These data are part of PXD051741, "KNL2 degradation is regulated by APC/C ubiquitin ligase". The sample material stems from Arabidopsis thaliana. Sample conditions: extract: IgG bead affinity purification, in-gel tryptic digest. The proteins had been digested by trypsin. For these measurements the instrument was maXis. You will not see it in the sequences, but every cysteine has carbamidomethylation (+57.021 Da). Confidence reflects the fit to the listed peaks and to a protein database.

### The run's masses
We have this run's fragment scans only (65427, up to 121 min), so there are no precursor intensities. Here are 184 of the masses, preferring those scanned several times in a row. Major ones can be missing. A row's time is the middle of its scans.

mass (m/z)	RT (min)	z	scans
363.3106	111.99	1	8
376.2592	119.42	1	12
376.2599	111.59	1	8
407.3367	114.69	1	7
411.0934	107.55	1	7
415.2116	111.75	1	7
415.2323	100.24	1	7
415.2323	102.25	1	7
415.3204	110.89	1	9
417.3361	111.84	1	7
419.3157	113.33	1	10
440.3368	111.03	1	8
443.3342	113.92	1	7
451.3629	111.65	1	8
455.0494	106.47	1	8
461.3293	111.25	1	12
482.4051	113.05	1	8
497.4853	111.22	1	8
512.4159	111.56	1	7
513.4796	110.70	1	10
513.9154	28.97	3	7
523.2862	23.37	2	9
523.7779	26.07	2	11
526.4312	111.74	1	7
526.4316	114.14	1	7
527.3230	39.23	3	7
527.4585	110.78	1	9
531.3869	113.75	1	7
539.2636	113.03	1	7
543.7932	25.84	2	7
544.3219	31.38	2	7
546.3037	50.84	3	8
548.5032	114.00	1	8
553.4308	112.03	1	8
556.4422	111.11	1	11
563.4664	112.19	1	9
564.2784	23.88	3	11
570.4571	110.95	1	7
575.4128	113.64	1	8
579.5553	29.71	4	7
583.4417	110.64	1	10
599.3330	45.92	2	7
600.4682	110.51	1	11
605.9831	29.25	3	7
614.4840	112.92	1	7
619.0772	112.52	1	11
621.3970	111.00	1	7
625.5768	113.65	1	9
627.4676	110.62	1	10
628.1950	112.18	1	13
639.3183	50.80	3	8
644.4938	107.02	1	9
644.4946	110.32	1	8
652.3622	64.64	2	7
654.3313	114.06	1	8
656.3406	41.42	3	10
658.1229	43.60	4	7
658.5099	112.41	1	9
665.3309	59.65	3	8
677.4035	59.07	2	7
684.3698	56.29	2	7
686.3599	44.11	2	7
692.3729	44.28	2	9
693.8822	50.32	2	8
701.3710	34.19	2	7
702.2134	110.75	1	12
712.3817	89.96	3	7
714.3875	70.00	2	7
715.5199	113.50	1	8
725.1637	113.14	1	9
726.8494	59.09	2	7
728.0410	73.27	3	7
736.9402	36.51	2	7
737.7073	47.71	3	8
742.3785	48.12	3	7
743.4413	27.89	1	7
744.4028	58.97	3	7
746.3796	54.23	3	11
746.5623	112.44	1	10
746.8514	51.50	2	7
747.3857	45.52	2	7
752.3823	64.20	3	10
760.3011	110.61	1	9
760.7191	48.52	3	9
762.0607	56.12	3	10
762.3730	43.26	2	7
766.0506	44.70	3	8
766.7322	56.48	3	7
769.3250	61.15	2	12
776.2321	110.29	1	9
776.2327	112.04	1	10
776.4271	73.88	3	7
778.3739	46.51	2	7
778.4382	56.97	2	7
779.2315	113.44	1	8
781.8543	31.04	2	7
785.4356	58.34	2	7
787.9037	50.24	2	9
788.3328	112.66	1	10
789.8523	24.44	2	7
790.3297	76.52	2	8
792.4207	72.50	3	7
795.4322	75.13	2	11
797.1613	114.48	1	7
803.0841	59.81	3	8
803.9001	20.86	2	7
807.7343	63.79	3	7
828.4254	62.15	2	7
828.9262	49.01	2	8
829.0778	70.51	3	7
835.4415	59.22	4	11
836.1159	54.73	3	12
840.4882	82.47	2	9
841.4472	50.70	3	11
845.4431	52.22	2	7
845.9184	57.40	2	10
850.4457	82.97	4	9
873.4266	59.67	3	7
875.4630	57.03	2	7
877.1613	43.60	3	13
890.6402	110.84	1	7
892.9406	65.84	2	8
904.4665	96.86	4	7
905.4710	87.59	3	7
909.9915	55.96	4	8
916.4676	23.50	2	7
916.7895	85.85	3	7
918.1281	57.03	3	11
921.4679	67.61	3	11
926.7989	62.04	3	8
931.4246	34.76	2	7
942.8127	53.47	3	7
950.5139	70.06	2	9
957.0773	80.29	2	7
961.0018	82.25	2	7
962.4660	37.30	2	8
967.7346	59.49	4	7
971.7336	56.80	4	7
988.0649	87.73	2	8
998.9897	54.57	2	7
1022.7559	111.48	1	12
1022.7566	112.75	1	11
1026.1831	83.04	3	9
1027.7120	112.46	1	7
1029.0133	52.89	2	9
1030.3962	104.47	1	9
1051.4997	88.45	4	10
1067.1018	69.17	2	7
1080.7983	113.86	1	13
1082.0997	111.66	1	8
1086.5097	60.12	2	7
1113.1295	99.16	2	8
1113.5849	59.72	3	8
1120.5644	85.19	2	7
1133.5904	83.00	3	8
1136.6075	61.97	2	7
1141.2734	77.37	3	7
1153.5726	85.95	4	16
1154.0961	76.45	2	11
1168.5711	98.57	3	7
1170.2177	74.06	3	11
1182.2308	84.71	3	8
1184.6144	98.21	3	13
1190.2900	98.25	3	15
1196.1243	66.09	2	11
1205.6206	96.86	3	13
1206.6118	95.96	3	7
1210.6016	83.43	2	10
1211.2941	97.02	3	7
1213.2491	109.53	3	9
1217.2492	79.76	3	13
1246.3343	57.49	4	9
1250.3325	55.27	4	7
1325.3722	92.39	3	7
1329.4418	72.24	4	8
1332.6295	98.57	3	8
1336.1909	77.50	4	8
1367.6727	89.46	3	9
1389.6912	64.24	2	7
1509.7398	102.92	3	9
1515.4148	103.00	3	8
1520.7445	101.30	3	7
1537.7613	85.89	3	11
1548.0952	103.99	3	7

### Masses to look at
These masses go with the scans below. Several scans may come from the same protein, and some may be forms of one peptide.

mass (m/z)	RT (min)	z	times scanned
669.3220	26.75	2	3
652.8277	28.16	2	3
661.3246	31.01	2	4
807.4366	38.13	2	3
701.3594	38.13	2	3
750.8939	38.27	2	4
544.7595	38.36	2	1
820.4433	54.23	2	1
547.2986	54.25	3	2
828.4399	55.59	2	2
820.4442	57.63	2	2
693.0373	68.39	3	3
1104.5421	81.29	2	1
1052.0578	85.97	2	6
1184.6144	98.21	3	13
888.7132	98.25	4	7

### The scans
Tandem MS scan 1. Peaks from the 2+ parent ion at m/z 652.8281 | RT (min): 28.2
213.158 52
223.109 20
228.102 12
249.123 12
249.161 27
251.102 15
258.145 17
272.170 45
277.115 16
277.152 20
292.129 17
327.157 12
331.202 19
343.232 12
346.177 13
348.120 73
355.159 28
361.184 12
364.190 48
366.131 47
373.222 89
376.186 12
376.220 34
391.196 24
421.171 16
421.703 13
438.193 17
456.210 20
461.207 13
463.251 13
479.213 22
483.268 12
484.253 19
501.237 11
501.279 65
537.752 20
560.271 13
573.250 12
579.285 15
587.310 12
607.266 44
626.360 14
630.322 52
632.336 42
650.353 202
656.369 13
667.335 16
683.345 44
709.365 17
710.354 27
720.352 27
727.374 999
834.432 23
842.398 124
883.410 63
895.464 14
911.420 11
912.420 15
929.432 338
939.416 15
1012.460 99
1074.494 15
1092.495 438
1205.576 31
Annotated peaks:
y(2) 272.170
y(3) 373.222
y(4) 501.279
y(5) 630.322
y(6) 727.374
y(6)^2 364.190
y(7) 842.398
y(7)^2 421.703
y(8) 929.432
y(9) 1092.495
y(10) 1205.576
b(2) 213.158
b(3) 376.220
b(4) 463.251
y(4)-H2O 483.268
y(4)-NH3 484.253
y(6)-H2O 709.365
y(6)-NH3 710.354
y(8)-H2O 911.420
y(8)-NH3 912.420
y(8)-H2O^2 456.210
y(9)-H2O 1074.494
y(9)-H2O^2 537.752
b(5)-H2O 560.271
internal YS-CO 223.109
internal LY-CO 249.161
internal YS 251.102
internal LY 277.152
internal YSD-H2O 348.120
internal PEQ 355.159
internal YSD 366.131
internal LYSD 479.213
Leading candidate: VLYSDPEQTPR
Confidence in the match: confident
From: 26S proteasome non-ATPase regulatory subunit 1 homolog A (RPN2A, O48844) (or a close relative)

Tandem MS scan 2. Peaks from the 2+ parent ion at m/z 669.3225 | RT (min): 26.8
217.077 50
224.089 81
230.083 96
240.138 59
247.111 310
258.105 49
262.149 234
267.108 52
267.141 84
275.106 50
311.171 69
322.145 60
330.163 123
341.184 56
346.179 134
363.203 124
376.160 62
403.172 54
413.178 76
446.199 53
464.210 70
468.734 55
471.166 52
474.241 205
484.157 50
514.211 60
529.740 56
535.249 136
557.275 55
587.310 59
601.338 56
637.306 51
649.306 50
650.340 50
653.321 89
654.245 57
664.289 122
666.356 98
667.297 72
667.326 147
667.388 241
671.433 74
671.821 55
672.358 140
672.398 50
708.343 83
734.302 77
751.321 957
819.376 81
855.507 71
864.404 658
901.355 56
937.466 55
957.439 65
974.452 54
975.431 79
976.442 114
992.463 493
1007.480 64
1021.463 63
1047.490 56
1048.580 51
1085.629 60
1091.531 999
Annotated peaks:
y(2) 262.149
y(4) 464.210
y(5) 535.249
y(6) 664.289
y(7) 751.321
y(7)^2 376.160
y(8) 864.404
y(9) 992.463
y(10) 1091.531
b(2) 247.111
b(3) 346.179
b(4) 474.241
y(4)-H2O 446.199
y(9)-H2O 974.452
y(9)-NH3 975.431
internal ISE 330.163
Leading candidate: VM[+15.9949]VQISEASDSR
Confidence in the match: confident
From: 26S proteasome non-ATPase regulatory subunit 1 homolog A (RPN2A, O48844) (or a close relative)

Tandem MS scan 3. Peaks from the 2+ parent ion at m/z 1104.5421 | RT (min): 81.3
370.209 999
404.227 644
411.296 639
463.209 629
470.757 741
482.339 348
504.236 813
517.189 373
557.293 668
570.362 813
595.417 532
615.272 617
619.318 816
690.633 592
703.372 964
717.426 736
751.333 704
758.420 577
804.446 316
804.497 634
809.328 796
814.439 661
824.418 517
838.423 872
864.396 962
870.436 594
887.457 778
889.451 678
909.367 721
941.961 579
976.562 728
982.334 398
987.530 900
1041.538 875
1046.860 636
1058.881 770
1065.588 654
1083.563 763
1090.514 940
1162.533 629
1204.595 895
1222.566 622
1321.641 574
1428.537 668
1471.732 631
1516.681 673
Annotated peaks:
y(7) 751.333
y(8) 864.396
y(11) 1222.566
y(12) 1321.641
b(4) 370.209
b(9) 887.457
b(9)-NH3 870.436
Leading candidate: QGALIAMAMVMVQISEASDSR
Confidence in the match: fairly confident
From: 26S proteasome non-ATPase regulatory subunit 1 homolog A (RPN2A, O48844) (or a close relative)

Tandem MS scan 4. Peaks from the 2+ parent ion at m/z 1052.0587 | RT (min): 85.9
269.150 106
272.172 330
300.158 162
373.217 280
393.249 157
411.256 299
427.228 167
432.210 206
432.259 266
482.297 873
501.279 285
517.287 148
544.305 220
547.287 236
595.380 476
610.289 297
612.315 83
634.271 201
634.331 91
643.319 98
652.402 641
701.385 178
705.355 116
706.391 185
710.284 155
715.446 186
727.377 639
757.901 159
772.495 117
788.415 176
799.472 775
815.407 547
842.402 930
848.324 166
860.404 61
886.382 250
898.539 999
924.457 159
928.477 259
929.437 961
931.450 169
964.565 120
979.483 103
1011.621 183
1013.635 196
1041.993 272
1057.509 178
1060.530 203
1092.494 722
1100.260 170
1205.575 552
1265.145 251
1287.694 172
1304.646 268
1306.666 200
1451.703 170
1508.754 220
Relative to scan 1, this peptide measures about 798.46 Da heavier. Shared peaks include that scan's y(2), y(3), y(4), y(6), y(7), y(8), y(9) and y(10). Shifted by that mass: scan 1's b(2) to 1011.621 (b(10) here).
Annotated peaks:
y(2) 272.172
y(3) 373.217
y(4) 501.279
y(6) 727.377
y(7) 842.402
y(8) 929.437
y(9) 1092.494
y(10) 1205.575
y(11) 1304.646
y(12) 1451.703
y(13) 1508.754
b(4) 411.256
b(5) 482.297
b(6) 595.380
b(7) 652.402
b(8) 799.472
b(9) 898.539
b(10) 1011.621
y(5)-H2O 612.315
b(4)-H2O 393.249
Leading candidate: [+26.0157]-TAVLALGFVLYSDPEQTPR
Confidence in the match: fairly confident
From: 26S proteasome non-ATPase regulatory subunit 1 homolog A (RPN2A, O48844) (or a close relative)

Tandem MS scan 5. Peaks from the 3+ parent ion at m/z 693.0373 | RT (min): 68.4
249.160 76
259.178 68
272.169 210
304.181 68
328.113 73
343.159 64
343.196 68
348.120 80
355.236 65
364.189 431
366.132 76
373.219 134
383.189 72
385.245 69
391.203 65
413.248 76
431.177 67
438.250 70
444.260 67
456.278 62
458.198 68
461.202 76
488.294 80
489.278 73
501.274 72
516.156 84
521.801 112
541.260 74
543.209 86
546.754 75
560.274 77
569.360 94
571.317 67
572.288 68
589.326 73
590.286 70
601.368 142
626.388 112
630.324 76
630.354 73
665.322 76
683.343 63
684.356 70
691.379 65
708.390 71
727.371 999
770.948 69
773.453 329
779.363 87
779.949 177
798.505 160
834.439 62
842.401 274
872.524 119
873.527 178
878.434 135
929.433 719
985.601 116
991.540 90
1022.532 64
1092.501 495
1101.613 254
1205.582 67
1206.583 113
Against scan 4, this peptide measures about 26.01 Da lighter. Recurring here: scan 4's y(2), y(3), y(4), y(6), y(7), y(8), y(9) and y(10). Shifted by that mass: that scan's b(4) to 385.245, b(5) to 456.278, b(6) to 569.360, b(7) to 626.388, b(8) to 773.453.
Annotated peaks:
y(2) 272.169
y(3) 373.219
y(4) 501.274
y(5) 630.324
y(6) 727.371
y(6)^2 364.189
y(7) 842.401
y(8) 929.433
y(9) 1092.501
y(9)^2 546.754
y(10) 1205.582
b(4) 385.245
b(5) 456.278
b(6) 569.360
b(7) 626.388
b(8) 773.453
b(9) 872.524
b(10) 985.601
internal YSD-H2O 348.120
internal AVLA 355.236
internal YSD 366.132
Leading candidate: TAVLALGFVLYSDPEQTPR
Confidence in the match: confident
From: 26S proteasome non-ATPase regulatory subunit 1 homolog A (RPN2A, O48844) (or a close relative)

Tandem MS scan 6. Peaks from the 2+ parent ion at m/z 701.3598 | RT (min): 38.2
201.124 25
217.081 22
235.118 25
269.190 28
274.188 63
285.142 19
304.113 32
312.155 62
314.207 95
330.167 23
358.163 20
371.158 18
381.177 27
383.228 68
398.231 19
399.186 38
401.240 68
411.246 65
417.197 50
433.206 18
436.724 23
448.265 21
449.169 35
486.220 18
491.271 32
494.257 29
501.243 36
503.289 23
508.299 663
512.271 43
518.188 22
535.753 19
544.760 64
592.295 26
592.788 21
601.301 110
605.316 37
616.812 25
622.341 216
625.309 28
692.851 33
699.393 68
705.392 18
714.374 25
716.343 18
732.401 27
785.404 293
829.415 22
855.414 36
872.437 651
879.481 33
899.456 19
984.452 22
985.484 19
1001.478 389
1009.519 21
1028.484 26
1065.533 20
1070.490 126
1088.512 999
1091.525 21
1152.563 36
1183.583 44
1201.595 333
Annotated peaks:
y(2) 274.188
y(3) 411.246
y(4) 508.299
y(5) 622.341
y(6) 785.404
y(7) 872.437
y(7)^2 436.724
y(8) 1001.478
y(8)^2 501.243
y(9) 1088.512
y(9)^2 544.760
y(10) 1201.595
y(10)^2 601.301
b(2) 201.124
b(3) 314.207
b(4) 401.240
y(4)-NH3 491.271
y(5)-NH3 605.316
y(7)-NH3 855.414
y(8)-NH3 984.452
y(9)-H2O^2 535.753
y(10)-H2O 1183.583
y(10)-H2O^2 592.295
y(10)-NH3^2 592.788
b(4)-H2O 383.228
b(5)-H2O 512.271
p-NH3^2 692.851
internal SE 217.081
internal PH 235.118
internal SES 304.113
internal LSE-H2O 312.155
internal LSE 330.167
internal LSES 417.197
Leading candidate: SLLSESYNPHVR
Confidence in the match: confident
From: 26S proteasome non-ATPase regulatory subunit 1 homolog A (RPN2A, O48844) (or a close relative)

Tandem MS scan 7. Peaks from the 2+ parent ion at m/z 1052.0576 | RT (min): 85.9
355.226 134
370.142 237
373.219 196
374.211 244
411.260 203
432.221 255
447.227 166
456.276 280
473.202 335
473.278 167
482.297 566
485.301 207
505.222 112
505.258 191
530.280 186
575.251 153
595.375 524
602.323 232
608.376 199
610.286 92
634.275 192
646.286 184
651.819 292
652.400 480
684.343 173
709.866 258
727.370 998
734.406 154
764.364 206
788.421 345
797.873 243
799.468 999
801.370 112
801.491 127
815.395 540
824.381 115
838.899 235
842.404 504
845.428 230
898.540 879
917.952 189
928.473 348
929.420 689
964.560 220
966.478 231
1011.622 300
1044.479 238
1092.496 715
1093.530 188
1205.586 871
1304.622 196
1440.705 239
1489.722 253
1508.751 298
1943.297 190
Same precursor as scan 4 and at about the same time. Shared peaks include that scan's y(3), y(6), y(7), y(8), y(9), y(10), y(11) and y(13).
Annotated peaks:
y(3) 373.219
y(6) 727.370
y(7) 842.404
y(8) 929.420
y(9) 1092.496
y(10) 1205.586
y(11) 1304.622
y(13) 1508.751
b(4) 411.260
b(5) 482.297
b(6) 595.375
b(7) 652.400
b(8) 799.468
b(9) 898.540
b(10) 1011.622
y(7)-H2O 824.381
Leading candidate: [+26.0157]-TAVLALGFVLYSDPEQTPR
Confidence in the match: fairly confident
From: 26S proteasome non-ATPase regulatory subunit 1 homolog A (RPN2A, O48844) (or a close relative)

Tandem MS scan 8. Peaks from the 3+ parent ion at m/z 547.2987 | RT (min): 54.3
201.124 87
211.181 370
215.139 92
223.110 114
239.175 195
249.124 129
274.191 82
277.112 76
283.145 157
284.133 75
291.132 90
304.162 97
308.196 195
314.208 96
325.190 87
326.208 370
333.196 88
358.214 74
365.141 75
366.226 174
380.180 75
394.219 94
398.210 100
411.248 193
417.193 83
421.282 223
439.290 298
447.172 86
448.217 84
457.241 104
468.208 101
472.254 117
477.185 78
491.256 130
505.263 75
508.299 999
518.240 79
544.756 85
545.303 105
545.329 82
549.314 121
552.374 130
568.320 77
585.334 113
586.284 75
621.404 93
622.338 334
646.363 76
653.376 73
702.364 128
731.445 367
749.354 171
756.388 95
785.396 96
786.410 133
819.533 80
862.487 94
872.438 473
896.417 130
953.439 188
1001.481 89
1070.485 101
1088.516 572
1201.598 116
Relative to scan 6, the neutral mass is about 238.17 Da heavier. Recurring here: scan 6's y(4), y(5), y(6), y(7), y(8), y(9), y(9)^2 and y(10). Shifted by that mass: scan 6's b(2) to 439.290 (b(4) here), b(3) to 552.374 (b(5) here).
Annotated peaks:
y(2) 274.191
y(3) 411.248
y(4) 508.299
y(5) 622.338
y(6) 785.396
y(7) 872.438
y(8) 1001.481
y(9) 1088.516
y(9)^2 544.756
y(10) 1201.598
b(2) 239.175
b(3) 326.208
b(4) 439.290
b(5) 552.374
y(3)-NH3 394.219
y(9)-H2O 1070.485
b(3)-H2O 308.196
b(4)-H2O 421.282
b(6)-H2O 621.404
a(2) 211.181
internal SL 201.124
internal SLL 314.208
Leading candidate: [+26.0157]-IVSLLSESYNPHVR
Confidence in the match: fairly confident
From: 26S proteasome non-ATPase regulatory subunit 1 homolog A (RPN2A, O48844) (or a close relative)

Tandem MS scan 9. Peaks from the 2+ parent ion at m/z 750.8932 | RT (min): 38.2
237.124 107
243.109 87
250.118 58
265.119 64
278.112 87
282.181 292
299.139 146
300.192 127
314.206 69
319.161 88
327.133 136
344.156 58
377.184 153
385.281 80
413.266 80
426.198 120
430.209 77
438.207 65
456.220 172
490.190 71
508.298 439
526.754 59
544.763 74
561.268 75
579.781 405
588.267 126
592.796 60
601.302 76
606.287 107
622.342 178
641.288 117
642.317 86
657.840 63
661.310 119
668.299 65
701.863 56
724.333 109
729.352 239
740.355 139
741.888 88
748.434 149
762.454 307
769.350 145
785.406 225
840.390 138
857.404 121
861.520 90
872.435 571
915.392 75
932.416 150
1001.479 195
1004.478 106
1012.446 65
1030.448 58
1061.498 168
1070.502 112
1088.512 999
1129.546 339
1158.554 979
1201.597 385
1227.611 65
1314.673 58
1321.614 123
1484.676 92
Compared with scan 6, this peptide measures about 99.07 Da heavier. Recurring here: scan 6's y(5), y(6), y(7), y(8), y(9), y(9)^2, y(10) and y(10)^2. Moved by the same mass: scan 6's b(2) to 300.192 (b(3) here).
Annotated peaks:
y(4) 508.298
y(5) 622.342
y(6) 785.406
y(7) 872.435
y(8) 1001.479
y(9) 1088.512
y(9)^2 544.763
y(10) 1201.597
y(10)^2 601.302
y(11) 1314.673
y(11)^2 657.840
b(3) 300.192
b(11) 1227.611
y(9)-H2O 1070.502
b(3)-H2O 282.181
p-H2O^2 741.888
internal SLL 314.206
Leading candidate: VSLLSESYNPHVR
Confidence in the match: confident
From: 26S proteasome non-ATPase regulatory subunit 1 homolog A (RPN2A, O48844) (or a close relative)

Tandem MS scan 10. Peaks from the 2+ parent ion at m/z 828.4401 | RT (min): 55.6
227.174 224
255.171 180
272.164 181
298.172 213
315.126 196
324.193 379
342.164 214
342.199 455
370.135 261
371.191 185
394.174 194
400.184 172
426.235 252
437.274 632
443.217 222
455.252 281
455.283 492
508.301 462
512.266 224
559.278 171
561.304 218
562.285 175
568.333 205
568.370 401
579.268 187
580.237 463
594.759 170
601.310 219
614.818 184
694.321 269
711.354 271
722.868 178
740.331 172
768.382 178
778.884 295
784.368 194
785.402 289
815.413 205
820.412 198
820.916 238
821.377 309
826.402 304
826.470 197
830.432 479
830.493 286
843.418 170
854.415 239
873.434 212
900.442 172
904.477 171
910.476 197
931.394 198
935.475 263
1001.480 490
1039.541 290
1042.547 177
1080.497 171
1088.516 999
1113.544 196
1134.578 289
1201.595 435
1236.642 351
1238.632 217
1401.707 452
Relative to scan 8, the neutral mass is about 15.99 Da heavier. Recurring here: scan 8's y(4), y(6), y(8), y(9) and y(10). Shifted by that mass: scan 8's b(2) to 255.171, b(3) to 342.199, b(4) to 455.283, b(5) to 568.370.
Annotated peaks:
y(4) 508.301
y(6) 785.402
y(8) 1001.480
y(9) 1088.516
y(10) 1201.595
y(10)^2 601.310
y(12) 1401.707
b(2) 255.171
b(3) 342.199
b(4) 455.283
b(5) 568.370
y(6)-NH3 768.382
y(7)-H2O 854.415
b(3)-H2O 324.193
b(4)-H2O 437.274
a(2) 227.174
Leading candidate: [+42.0106]-IVSLLSESYNPHVR
Confidence in the match: fairly confident
From: 26S proteasome non-ATPase regulatory subunit 1 homolog A (RPN2A, O48844) (or a close relative)

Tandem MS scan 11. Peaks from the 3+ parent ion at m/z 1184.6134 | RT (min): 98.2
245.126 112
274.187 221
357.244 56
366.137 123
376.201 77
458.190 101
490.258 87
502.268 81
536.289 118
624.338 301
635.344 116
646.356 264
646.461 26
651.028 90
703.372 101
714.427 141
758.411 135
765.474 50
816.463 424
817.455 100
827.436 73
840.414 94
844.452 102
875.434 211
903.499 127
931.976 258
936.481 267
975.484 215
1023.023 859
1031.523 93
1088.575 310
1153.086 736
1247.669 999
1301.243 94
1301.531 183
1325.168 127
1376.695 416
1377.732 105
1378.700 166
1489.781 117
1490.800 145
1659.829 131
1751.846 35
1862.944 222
Annotated peaks:
y(2) 274.187
y(4) 536.289
y(5) 635.344
y(8) 936.481
y(11) 1247.669
y(11)^2 624.338
y(12) 1376.695
y(13) 1489.781
y(25)^2 1325.168
b(7) 646.356
b(8) 703.372
b(9) 816.463
b(10) 903.499
b(20) 1862.944
Leading candidate: YGAALAVGISCAGTGLSEAISLLEPLTSDVVDFVR
Confidence in the match: fairly confident
From: 26S proteasome non-ATPase regulatory subunit 1 homolog A (RPN2A, O48844) (or a close relative)

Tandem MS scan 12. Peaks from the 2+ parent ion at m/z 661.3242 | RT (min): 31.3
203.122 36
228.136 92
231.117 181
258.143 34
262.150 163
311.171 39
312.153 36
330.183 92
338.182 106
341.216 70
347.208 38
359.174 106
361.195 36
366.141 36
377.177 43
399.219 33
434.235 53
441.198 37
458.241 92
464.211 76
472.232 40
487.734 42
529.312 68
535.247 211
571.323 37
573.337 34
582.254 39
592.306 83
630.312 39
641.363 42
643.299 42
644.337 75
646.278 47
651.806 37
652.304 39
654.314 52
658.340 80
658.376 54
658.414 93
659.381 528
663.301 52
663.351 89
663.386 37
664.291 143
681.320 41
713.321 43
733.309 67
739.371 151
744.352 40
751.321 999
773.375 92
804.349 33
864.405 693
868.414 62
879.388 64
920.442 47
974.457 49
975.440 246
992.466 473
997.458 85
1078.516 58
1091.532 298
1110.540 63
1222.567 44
Relative to scan 2, the neutral mass is about 16.00 Da lighter. Recurring here: that scan's y(2), y(4), y(5), y(6), y(7), y(8), y(9) and y(10). Moved by the same mass: that scan's b(2) to 231.117, b(3) to 330.183, b(4) to 458.241.
Annotated peaks:
y(2) 262.150
y(3) 377.177
y(4) 464.211
y(5) 535.247
y(6) 664.291
y(7) 751.321
y(8) 864.405
y(9) 992.466
y(10) 1091.532
y(11) 1222.567
b(2) 231.117
b(3) 330.183
b(4) 458.241
b(5) 571.323
y(3)-H2O 359.174
y(6)-H2O 646.278
y(7)-H2O 733.309
y(9)-H2O 974.457
y(9)-NH3 975.440
y(9)-H2O^2 487.734
a(2) 203.122
internal VQ 228.136
internal VQI 341.216
Leading candidate: VMVQISEASDSR
Confidence in the match: confident
From: 26S proteasome non-ATPase regulatory subunit 1 homolog A (RPN2A, O48844) (or a close relative)

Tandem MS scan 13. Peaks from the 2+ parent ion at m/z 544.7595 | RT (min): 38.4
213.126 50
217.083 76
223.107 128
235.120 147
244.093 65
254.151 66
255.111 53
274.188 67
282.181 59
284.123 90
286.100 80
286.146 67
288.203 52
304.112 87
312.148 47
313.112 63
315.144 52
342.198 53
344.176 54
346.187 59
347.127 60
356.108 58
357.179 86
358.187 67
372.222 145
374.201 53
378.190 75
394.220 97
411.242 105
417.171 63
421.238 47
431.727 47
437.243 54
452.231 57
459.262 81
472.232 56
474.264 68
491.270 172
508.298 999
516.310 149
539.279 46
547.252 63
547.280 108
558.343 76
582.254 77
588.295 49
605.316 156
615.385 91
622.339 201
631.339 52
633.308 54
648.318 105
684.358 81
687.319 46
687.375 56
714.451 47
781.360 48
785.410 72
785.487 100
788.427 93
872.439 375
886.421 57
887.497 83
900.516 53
Relative to scan 6, the neutral mass is about 313.20 Da lighter. Recurring here: scan 6's y(2), y(3), y(4), y(5), y(6) and y(7).
Annotated peaks:
y(2) 274.188
y(3) 411.242
y(4) 508.298
y(5) 622.339
y(6) 785.410
y(7) 872.439
b(2) 217.083
b(3) 304.112
y(3)-NH3 394.220
y(4)-NH3 491.270
y(5)-NH3 605.316
b(3)-H2O 286.100
internal PH 235.120
Leading candidate: SESYNPHVR
Confidence in the match: confident
From: 26S proteasome non-ATPase regulatory subunit 1 homolog A (RPN2A, O48844) (or a close relative)

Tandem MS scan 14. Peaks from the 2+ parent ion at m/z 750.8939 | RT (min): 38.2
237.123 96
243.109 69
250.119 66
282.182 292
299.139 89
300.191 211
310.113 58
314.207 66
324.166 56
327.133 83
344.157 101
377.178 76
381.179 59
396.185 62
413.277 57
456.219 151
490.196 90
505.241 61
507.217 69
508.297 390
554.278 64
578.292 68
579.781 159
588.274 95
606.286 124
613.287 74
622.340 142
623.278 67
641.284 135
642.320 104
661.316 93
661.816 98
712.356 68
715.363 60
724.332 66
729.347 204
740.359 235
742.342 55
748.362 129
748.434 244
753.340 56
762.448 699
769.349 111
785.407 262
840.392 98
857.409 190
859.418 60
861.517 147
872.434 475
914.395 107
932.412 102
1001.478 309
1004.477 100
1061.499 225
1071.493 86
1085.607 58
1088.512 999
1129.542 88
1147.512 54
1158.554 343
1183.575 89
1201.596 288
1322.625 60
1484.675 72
The same precursor as scan 9 and at about the same time. Shared peaks include that scan's b(3), y(4), y(5), y(6), y(7), y(8), y(9) and y(10).
Annotated peaks:
y(4) 508.297
y(5) 622.340
y(6) 785.407
y(7) 872.434
y(8) 1001.478
y(9) 1088.512
y(10) 1201.596
b(3) 300.191
b(4) 413.277
y(9)-NH3 1071.493
y(10)-H2O 1183.575
b(3)-H2O 282.182
internal SLL 314.207
Leading candidate: VSLLSESYNPHVR
Confidence in the match: confident
From: 26S proteasome non-ATPase regulatory subunit 1 homolog A (RPN2A, O48844) (or a close relative)

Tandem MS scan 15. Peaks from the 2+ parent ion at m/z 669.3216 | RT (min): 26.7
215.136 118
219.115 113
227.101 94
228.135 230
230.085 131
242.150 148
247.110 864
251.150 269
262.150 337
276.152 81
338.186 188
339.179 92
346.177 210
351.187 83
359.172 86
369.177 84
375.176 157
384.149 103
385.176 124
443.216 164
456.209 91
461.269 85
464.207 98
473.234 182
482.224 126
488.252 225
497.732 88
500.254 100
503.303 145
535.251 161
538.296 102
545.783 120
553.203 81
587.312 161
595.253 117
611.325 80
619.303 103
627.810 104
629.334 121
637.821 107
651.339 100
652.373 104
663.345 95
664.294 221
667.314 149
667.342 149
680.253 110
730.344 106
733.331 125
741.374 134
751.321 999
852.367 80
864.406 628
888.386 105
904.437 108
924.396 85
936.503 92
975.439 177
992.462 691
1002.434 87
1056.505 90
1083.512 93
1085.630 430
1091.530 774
The same precursor as scan 2 and at about the same time. Shared peaks include that scan's y(2), y(4), y(5), y(6), y(7), y(8), y(9) and y(10).
Annotated peaks:
y(2) 262.150
y(4) 464.207
y(5) 535.251
y(6) 664.294
y(7) 751.321
y(8) 864.406
y(9) 992.462
y(10) 1091.530
b(2) 247.110
b(3) 346.177
b(5) 587.312
y(3)-H2O 359.172
y(9)-NH3 975.439
a(2) 219.115
internal VQ 228.135
internal QI 242.150
internal M[+15.9949]VQI 488.252
Leading candidate: VM[+15.9949]VQISEASDSR
Confidence in the match: confident
From: 26S proteasome non-ATPase regulatory subunit 1 homolog A (RPN2A, O48844) (or a close relative)

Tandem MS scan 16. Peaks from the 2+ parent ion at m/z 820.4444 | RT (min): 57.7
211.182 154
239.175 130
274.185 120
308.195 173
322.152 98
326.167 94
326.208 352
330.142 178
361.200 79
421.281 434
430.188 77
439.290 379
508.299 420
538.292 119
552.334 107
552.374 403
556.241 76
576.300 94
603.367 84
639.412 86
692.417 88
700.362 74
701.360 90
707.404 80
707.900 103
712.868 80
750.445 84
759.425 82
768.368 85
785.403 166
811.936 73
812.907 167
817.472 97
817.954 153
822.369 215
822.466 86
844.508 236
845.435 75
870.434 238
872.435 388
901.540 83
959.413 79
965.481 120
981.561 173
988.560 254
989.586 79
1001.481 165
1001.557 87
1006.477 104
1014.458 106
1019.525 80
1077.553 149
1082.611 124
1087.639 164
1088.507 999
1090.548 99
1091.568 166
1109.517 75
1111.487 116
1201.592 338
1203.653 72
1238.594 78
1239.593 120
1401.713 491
Same neutral mass as scan 8, in a different charge state, but 3 min later. Recurring here: scan 8's b(5), y(2), y(4), y(6), y(7), y(8), y(9) and y(10).
Annotated peaks:
y(2) 274.185
y(4) 508.299
y(6) 785.403
y(7) 872.435
y(8) 1001.481
y(9) 1088.507
y(10) 1201.592
y(12) 1401.713
y(12)^2 701.360
b(2) 239.175
b(3) 326.208
b(4) 439.290
b(5) 552.374
b(6) 639.412
y(6)-NH3 768.368
b(3)-H2O 308.195
b(4)-H2O 421.281
b(7)-H2O 750.445
a(2) 211.182
p-NH3^2 811.936
Leading candidate: [+26.0157]-IVSLLSESYNPHVR
Confidence in the match: fairly confident
From: 26S proteasome non-ATPase regulatory subunit 1 homolog A (RPN2A, O48844) (or a close relative)

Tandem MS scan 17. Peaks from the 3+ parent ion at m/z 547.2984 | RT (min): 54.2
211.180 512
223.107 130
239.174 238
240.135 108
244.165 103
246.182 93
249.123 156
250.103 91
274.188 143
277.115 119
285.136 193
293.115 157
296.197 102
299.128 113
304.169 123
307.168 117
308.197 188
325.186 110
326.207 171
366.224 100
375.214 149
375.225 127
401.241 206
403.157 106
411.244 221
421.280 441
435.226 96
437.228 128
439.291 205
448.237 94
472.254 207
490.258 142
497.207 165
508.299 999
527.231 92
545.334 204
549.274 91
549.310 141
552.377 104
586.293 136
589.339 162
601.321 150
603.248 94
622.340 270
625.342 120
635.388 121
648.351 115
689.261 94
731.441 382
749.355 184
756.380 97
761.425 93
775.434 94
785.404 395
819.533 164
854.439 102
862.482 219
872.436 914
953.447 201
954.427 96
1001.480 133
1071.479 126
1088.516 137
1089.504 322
The same neutral mass as scan 16, in a different charge state, but 3 min earlier. Recurring here: that scan's b(4), b(5), y(2), y(4), y(6), y(7), y(8) and y(9).
Annotated peaks:
y(2) 274.188
y(3) 411.244
y(4) 508.299
y(5) 622.340
y(6) 785.404
y(7) 872.436
y(8) 1001.480
y(9) 1088.516
b(2) 239.174
b(3) 326.207
b(4) 439.291
b(5) 552.377
y(9)-NH3 1071.479
b(3)-H2O 308.197
b(4)-H2O 421.280
a(2) 211.180
internal SLLS 401.241
Leading candidate: [+26.0157]-IVSLLSESYNPHVR
Confidence in the match: fairly confident
From: 26S proteasome non-ATPase regulatory subunit 1 homolog A (RPN2A, O48844) (or a close relative)

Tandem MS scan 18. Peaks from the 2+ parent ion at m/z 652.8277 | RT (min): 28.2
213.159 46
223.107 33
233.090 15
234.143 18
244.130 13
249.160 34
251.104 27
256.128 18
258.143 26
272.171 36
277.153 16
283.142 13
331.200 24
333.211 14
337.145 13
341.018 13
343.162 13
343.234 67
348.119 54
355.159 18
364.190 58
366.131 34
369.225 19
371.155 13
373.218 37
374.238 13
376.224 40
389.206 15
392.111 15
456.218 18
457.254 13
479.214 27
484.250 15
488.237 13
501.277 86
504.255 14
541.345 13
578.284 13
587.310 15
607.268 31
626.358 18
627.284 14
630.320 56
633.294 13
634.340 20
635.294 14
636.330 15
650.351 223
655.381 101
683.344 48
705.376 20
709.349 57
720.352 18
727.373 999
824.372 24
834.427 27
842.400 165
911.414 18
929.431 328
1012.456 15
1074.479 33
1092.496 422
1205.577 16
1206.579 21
The same precursor as scan 1 and at about the same time. Shared peaks include scan 1's y(4), y(5), y(6), y(6)^2, y(7), y(8), y(9) and y(10).
Annotated peaks:
y(2) 272.171
y(3) 373.218
y(4) 501.277
y(5) 630.320
y(6) 727.373
y(6)^2 364.190
y(7) 842.400
y(8) 929.431
y(9) 1092.496
y(10) 1205.577
b(2) 213.159
b(3) 376.224
b(5) 578.284
y(4)-NH3 484.250
y(8)-H2O 911.414
y(8)-H2O^2 456.218
y(9)-H2O 1074.479
internal YS-CO 223.107
internal YS-H2O 233.090
internal LY-CO 249.160
internal YS 251.104
internal LY 277.153
internal YSD-H2O 348.119
internal PEQ 355.159
internal YSD 366.131
internal LYSD 479.214
y(10) isotope 1206.579
Leading candidate: VLYSDPEQTPR
Confidence in the match: confident
From: 26S proteasome non-ATPase regulatory subunit 1 homolog A (RPN2A, O48844) (or a close relative)

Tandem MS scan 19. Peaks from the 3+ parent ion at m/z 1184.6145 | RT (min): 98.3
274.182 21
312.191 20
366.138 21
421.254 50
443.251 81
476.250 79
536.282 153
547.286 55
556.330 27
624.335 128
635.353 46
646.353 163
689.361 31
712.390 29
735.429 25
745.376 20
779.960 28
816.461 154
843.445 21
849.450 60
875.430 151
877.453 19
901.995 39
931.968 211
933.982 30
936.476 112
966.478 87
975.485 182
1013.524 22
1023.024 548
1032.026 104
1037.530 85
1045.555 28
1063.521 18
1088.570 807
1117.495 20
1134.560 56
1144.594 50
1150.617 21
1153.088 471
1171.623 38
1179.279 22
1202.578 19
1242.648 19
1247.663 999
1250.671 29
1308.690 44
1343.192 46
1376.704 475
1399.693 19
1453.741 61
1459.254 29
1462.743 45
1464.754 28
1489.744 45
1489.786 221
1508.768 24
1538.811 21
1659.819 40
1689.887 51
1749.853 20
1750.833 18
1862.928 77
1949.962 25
The same precursor as scan 11 and at about the same time. Shared peaks include that scan's b(20), y(4), y(5), y(8), y(11), y(11)^2, y(12) and y(13).
Annotated peaks:
y(3) 421.254
y(4) 536.282
y(5) 635.353
y(7) 849.450
y(8) 936.476
y(9) 1037.530
y(10) 1150.617
y(11) 1247.663
y(11)^2 624.335
y(12) 1376.704
y(13) 1489.786
y(15) 1689.887
y(16)^2 901.995
y(19)^2 1045.555
y(28)^2 1453.741
y(30)^2 1538.811
b(5) 476.250
b(6) 547.286
b(7) 646.353
b(9) 816.461
b(11) 1063.521
b(12) 1134.560
b(16) 1462.743
b(19) 1749.853
b(20) 1862.928
b(21) 1949.962
internal PLT 312.191
internal SLLE 443.251
Leading candidate: YGAALAVGISCAGTGLSEAISLLEPLTSDVVDFVR
Confidence in the match: confident
From: 26S proteasome non-ATPase regulatory subunit 1 homolog A (RPN2A, O48844) (or a close relative)

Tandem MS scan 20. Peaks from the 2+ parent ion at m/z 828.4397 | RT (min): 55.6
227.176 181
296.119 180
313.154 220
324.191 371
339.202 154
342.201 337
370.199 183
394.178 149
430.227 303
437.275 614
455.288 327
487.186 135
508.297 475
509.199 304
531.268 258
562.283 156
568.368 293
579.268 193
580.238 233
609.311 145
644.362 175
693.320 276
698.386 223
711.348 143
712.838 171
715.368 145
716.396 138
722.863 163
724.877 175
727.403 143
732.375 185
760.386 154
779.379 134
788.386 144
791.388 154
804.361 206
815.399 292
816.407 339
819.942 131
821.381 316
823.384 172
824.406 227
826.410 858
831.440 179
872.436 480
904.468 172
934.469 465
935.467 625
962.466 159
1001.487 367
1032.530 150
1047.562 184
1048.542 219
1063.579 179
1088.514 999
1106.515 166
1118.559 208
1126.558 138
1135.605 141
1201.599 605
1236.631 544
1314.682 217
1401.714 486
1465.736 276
Same precursor as scan 10 and at about the same time. Recurring here: that scan's b(3), b(4), b(5), y(4), y(8), y(9), y(10) and y(12).
Annotated peaks:
y(4) 508.297
y(7) 872.436
y(8) 1001.487
y(9) 1088.514
y(10) 1201.599
y(11) 1314.682
y(12) 1401.714
b(3) 342.201
b(4) 455.288
b(5) 568.368
b(3)-H2O 324.191
b(4)-H2O 437.275
b(13)-H2O^2 732.375
a(2) 227.176
p-NH3^2 819.942
Leading candidate: [+42.0106]-IVSLLSESYNPHVR
Confidence in the match: fairly confident
From: 26S proteasome non-ATPase regulatory subunit 1 homolog A (RPN2A, O48844) (or a close relative)

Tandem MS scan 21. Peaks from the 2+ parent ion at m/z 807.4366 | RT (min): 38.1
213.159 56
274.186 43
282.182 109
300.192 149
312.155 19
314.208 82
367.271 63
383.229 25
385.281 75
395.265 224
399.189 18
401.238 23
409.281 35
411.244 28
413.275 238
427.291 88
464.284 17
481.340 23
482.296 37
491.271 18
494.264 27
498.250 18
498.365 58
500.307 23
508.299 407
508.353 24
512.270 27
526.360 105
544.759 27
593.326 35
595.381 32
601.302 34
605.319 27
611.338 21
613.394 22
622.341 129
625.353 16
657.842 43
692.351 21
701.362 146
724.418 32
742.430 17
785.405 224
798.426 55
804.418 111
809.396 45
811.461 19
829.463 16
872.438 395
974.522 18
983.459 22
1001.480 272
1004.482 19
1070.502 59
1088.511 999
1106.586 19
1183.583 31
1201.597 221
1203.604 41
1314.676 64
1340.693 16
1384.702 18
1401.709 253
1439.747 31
Compared with scan 17, the neutral mass is about 26.01 Da lighter. Recurring here: scan 17's y(2), y(3), y(4), y(5), y(6), y(7), y(8) and y(9). Moved by the same mass: scan 17's b(2) to 213.159, b(3) to 300.192, b(4) to 413.275, b(5) to 526.360.
Annotated peaks:
y(2) 274.186
y(3) 411.244
y(4) 508.299
y(5) 622.341
y(6) 785.405
y(7) 872.438
y(8) 1001.480
y(9) 1088.511
y(9)^2 544.759
y(10) 1201.597
y(10)^2 601.302
y(11) 1314.676
y(11)^2 657.842
y(12) 1401.709
y(12)^2 701.362
b(2) 213.159
b(3) 300.192
b(4) 413.275
b(5) 526.360
b(6) 613.394
b(7) 742.430
b(8) 829.463
b(12) 1340.693
b(13) 1439.747
y(4)-NH3 491.271
y(5)-NH3 605.319
y(8)-H2O 983.459
y(9)-H2O 1070.502
y(10)-H2O 1183.583
y(12)-H2O^2 692.351
b(3)-H2O 282.182
b(4)-H2O 395.265
b(5)-H2O 508.353
b(6)-H2O 595.381
b(7)-H2O 724.418
b(8)-H2O 811.461
b(9)-H2O 974.522
a(4) 385.281
a(5) 498.365
p-H2O^2 798.426
internal SLL 314.208
internal SLLS 401.238
Leading candidate: IVSLLSESYNPHVR
Confidence in the match: confident
From: 26S proteasome non-ATPase regulatory subunit 1 homolog A (RPN2A, O48844) (or a close relative)

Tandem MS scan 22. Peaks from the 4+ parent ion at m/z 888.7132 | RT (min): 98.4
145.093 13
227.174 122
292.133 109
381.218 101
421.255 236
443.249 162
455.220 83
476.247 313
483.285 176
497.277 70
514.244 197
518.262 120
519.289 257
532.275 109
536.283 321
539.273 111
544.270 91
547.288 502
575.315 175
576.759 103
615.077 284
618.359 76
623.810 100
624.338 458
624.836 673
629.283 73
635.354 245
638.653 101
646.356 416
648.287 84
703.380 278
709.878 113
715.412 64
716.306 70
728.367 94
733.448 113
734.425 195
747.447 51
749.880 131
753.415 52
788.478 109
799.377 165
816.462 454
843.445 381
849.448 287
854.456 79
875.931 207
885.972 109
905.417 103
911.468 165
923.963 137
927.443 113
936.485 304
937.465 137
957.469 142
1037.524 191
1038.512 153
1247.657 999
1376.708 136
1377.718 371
Same neutral mass as scan 19, at another charge and at about the same time. Recurring here: that scan's y(4), y(5), y(7), y(8), y(9), y(11), y(11)^2 and y(12).
Annotated peaks:
y(3) 421.255
y(4) 536.283
y(5) 635.354
y(6) 734.425
y(7) 849.448
y(8) 936.485
y(9) 1037.524
y(11) 1247.657
y(11)^2 624.338
y(12) 1376.708
b(3) 292.133
b(5) 476.247
b(6) 547.288
b(7) 646.356
b(8) 703.380
b(9) 816.462
y(4)-H2O 518.262
a(7) 618.359
internal LL 227.174
internal SLLE 443.249
y(11)^2 isotope 624.836
Leading candidate: YGAALAVGISCAGTGLSEAISLLEPLTSDVVDFVR
Confidence in the match: fairly confident
From: 26S proteasome non-ATPase regulatory subunit 1 homolog A (RPN2A, O48844) (or a close relative)

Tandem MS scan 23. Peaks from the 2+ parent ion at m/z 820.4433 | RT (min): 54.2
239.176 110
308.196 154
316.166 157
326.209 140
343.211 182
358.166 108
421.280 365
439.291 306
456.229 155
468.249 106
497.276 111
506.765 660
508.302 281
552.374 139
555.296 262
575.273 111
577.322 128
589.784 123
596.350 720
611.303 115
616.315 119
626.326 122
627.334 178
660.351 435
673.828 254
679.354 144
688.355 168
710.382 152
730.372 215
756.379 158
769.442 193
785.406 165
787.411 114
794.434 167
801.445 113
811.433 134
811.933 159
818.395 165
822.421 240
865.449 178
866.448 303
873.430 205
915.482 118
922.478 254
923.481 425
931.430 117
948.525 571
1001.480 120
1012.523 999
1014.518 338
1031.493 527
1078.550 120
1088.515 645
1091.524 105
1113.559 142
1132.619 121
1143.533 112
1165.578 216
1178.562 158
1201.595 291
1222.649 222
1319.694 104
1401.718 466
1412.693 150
The same neutral mass as scan 17, in a different charge state and at about the same time. Recurring here: scan 17's b(2), b(3), b(4), b(5), y(4), y(6), y(8) and y(9).
Annotated peaks:
y(4) 508.302
y(6) 785.406
y(8) 1001.480
y(9) 1088.515
y(10) 1201.595
y(12) 1401.718
b(2) 239.176
b(3) 326.209
b(4) 439.291
b(5) 552.374
b(3)-H2O 308.196
b(4)-H2O 421.280
p-H2O^2 811.433
p-NH3^2 811.933
Leading candidate: [+26.0157]-IVSLLSESYNPHVR
Confidence in the match: fairly confident
From: 26S proteasome non-ATPase regulatory subunit 1 homolog A (RPN2A, O48844) (or a close relative)

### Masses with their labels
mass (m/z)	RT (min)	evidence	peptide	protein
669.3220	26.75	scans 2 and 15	VM[+15.9949]VQISEASDSR	RPN2A (or a close relative)
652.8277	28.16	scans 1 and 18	VLYSDPEQTPR	RPN2A (or a close relative)
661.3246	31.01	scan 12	VMVQISEASDSR	RPN2A (or a close relative)
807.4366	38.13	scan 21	IVSLLSESYNPHVR	RPN2A (or a close relative)
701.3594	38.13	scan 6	SLLSESYNPHVR	RPN2A (or a close relative)
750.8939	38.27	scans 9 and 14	VSLLSESYNPHVR	RPN2A (or a close relative)
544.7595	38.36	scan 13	SESYNPHVR	RPN2A (or a close relative)
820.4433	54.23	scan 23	[+26.0157]-IVSLLSESYNPHVR	RPN2A (or a close relative)
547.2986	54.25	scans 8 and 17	[+26.0157]-IVSLLSESYNPHVR	RPN2A (or a close relative)
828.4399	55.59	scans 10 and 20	[+42.0106]-IVSLLSESYNPHVR	RPN2A (or a close relative)
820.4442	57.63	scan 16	[+26.0157]-IVSLLSESYNPHVR	RPN2A (or a close relative)
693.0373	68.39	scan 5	TAVLALGFVLYSDPEQTPR	RPN2A (or a close relative)
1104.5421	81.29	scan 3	QGALIAMAMVMVQISEASDSR	RPN2A (or a close relative)
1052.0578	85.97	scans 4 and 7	[+26.0157]-TAVLALGFVLYSDPEQTPR	RPN2A (or a close relative)
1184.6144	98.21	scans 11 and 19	YGAALAVGISCAGTGLSEAISLLEPLTSDVVDFVR	RPN2A (or a close relative)
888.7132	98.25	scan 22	YGAALAVGISCAGTGLSEAISLLEPLTSDVVDFVR	RPN2A (or a close relative)

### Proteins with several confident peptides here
- Scans 1, 2, 3, 4, 5, 6, 7, 8, 9, 10, 11, 12, 13, 14, 15, 16, 17, 18, 19, 20, 21, 22 and 23: 9 peptides of 26S proteasome non-ATPase regulatory subunit 1 homolog A (RPN2A, O48844). These scans cover residues 627-715 of its 1004 residues. Each could also come from a close relative.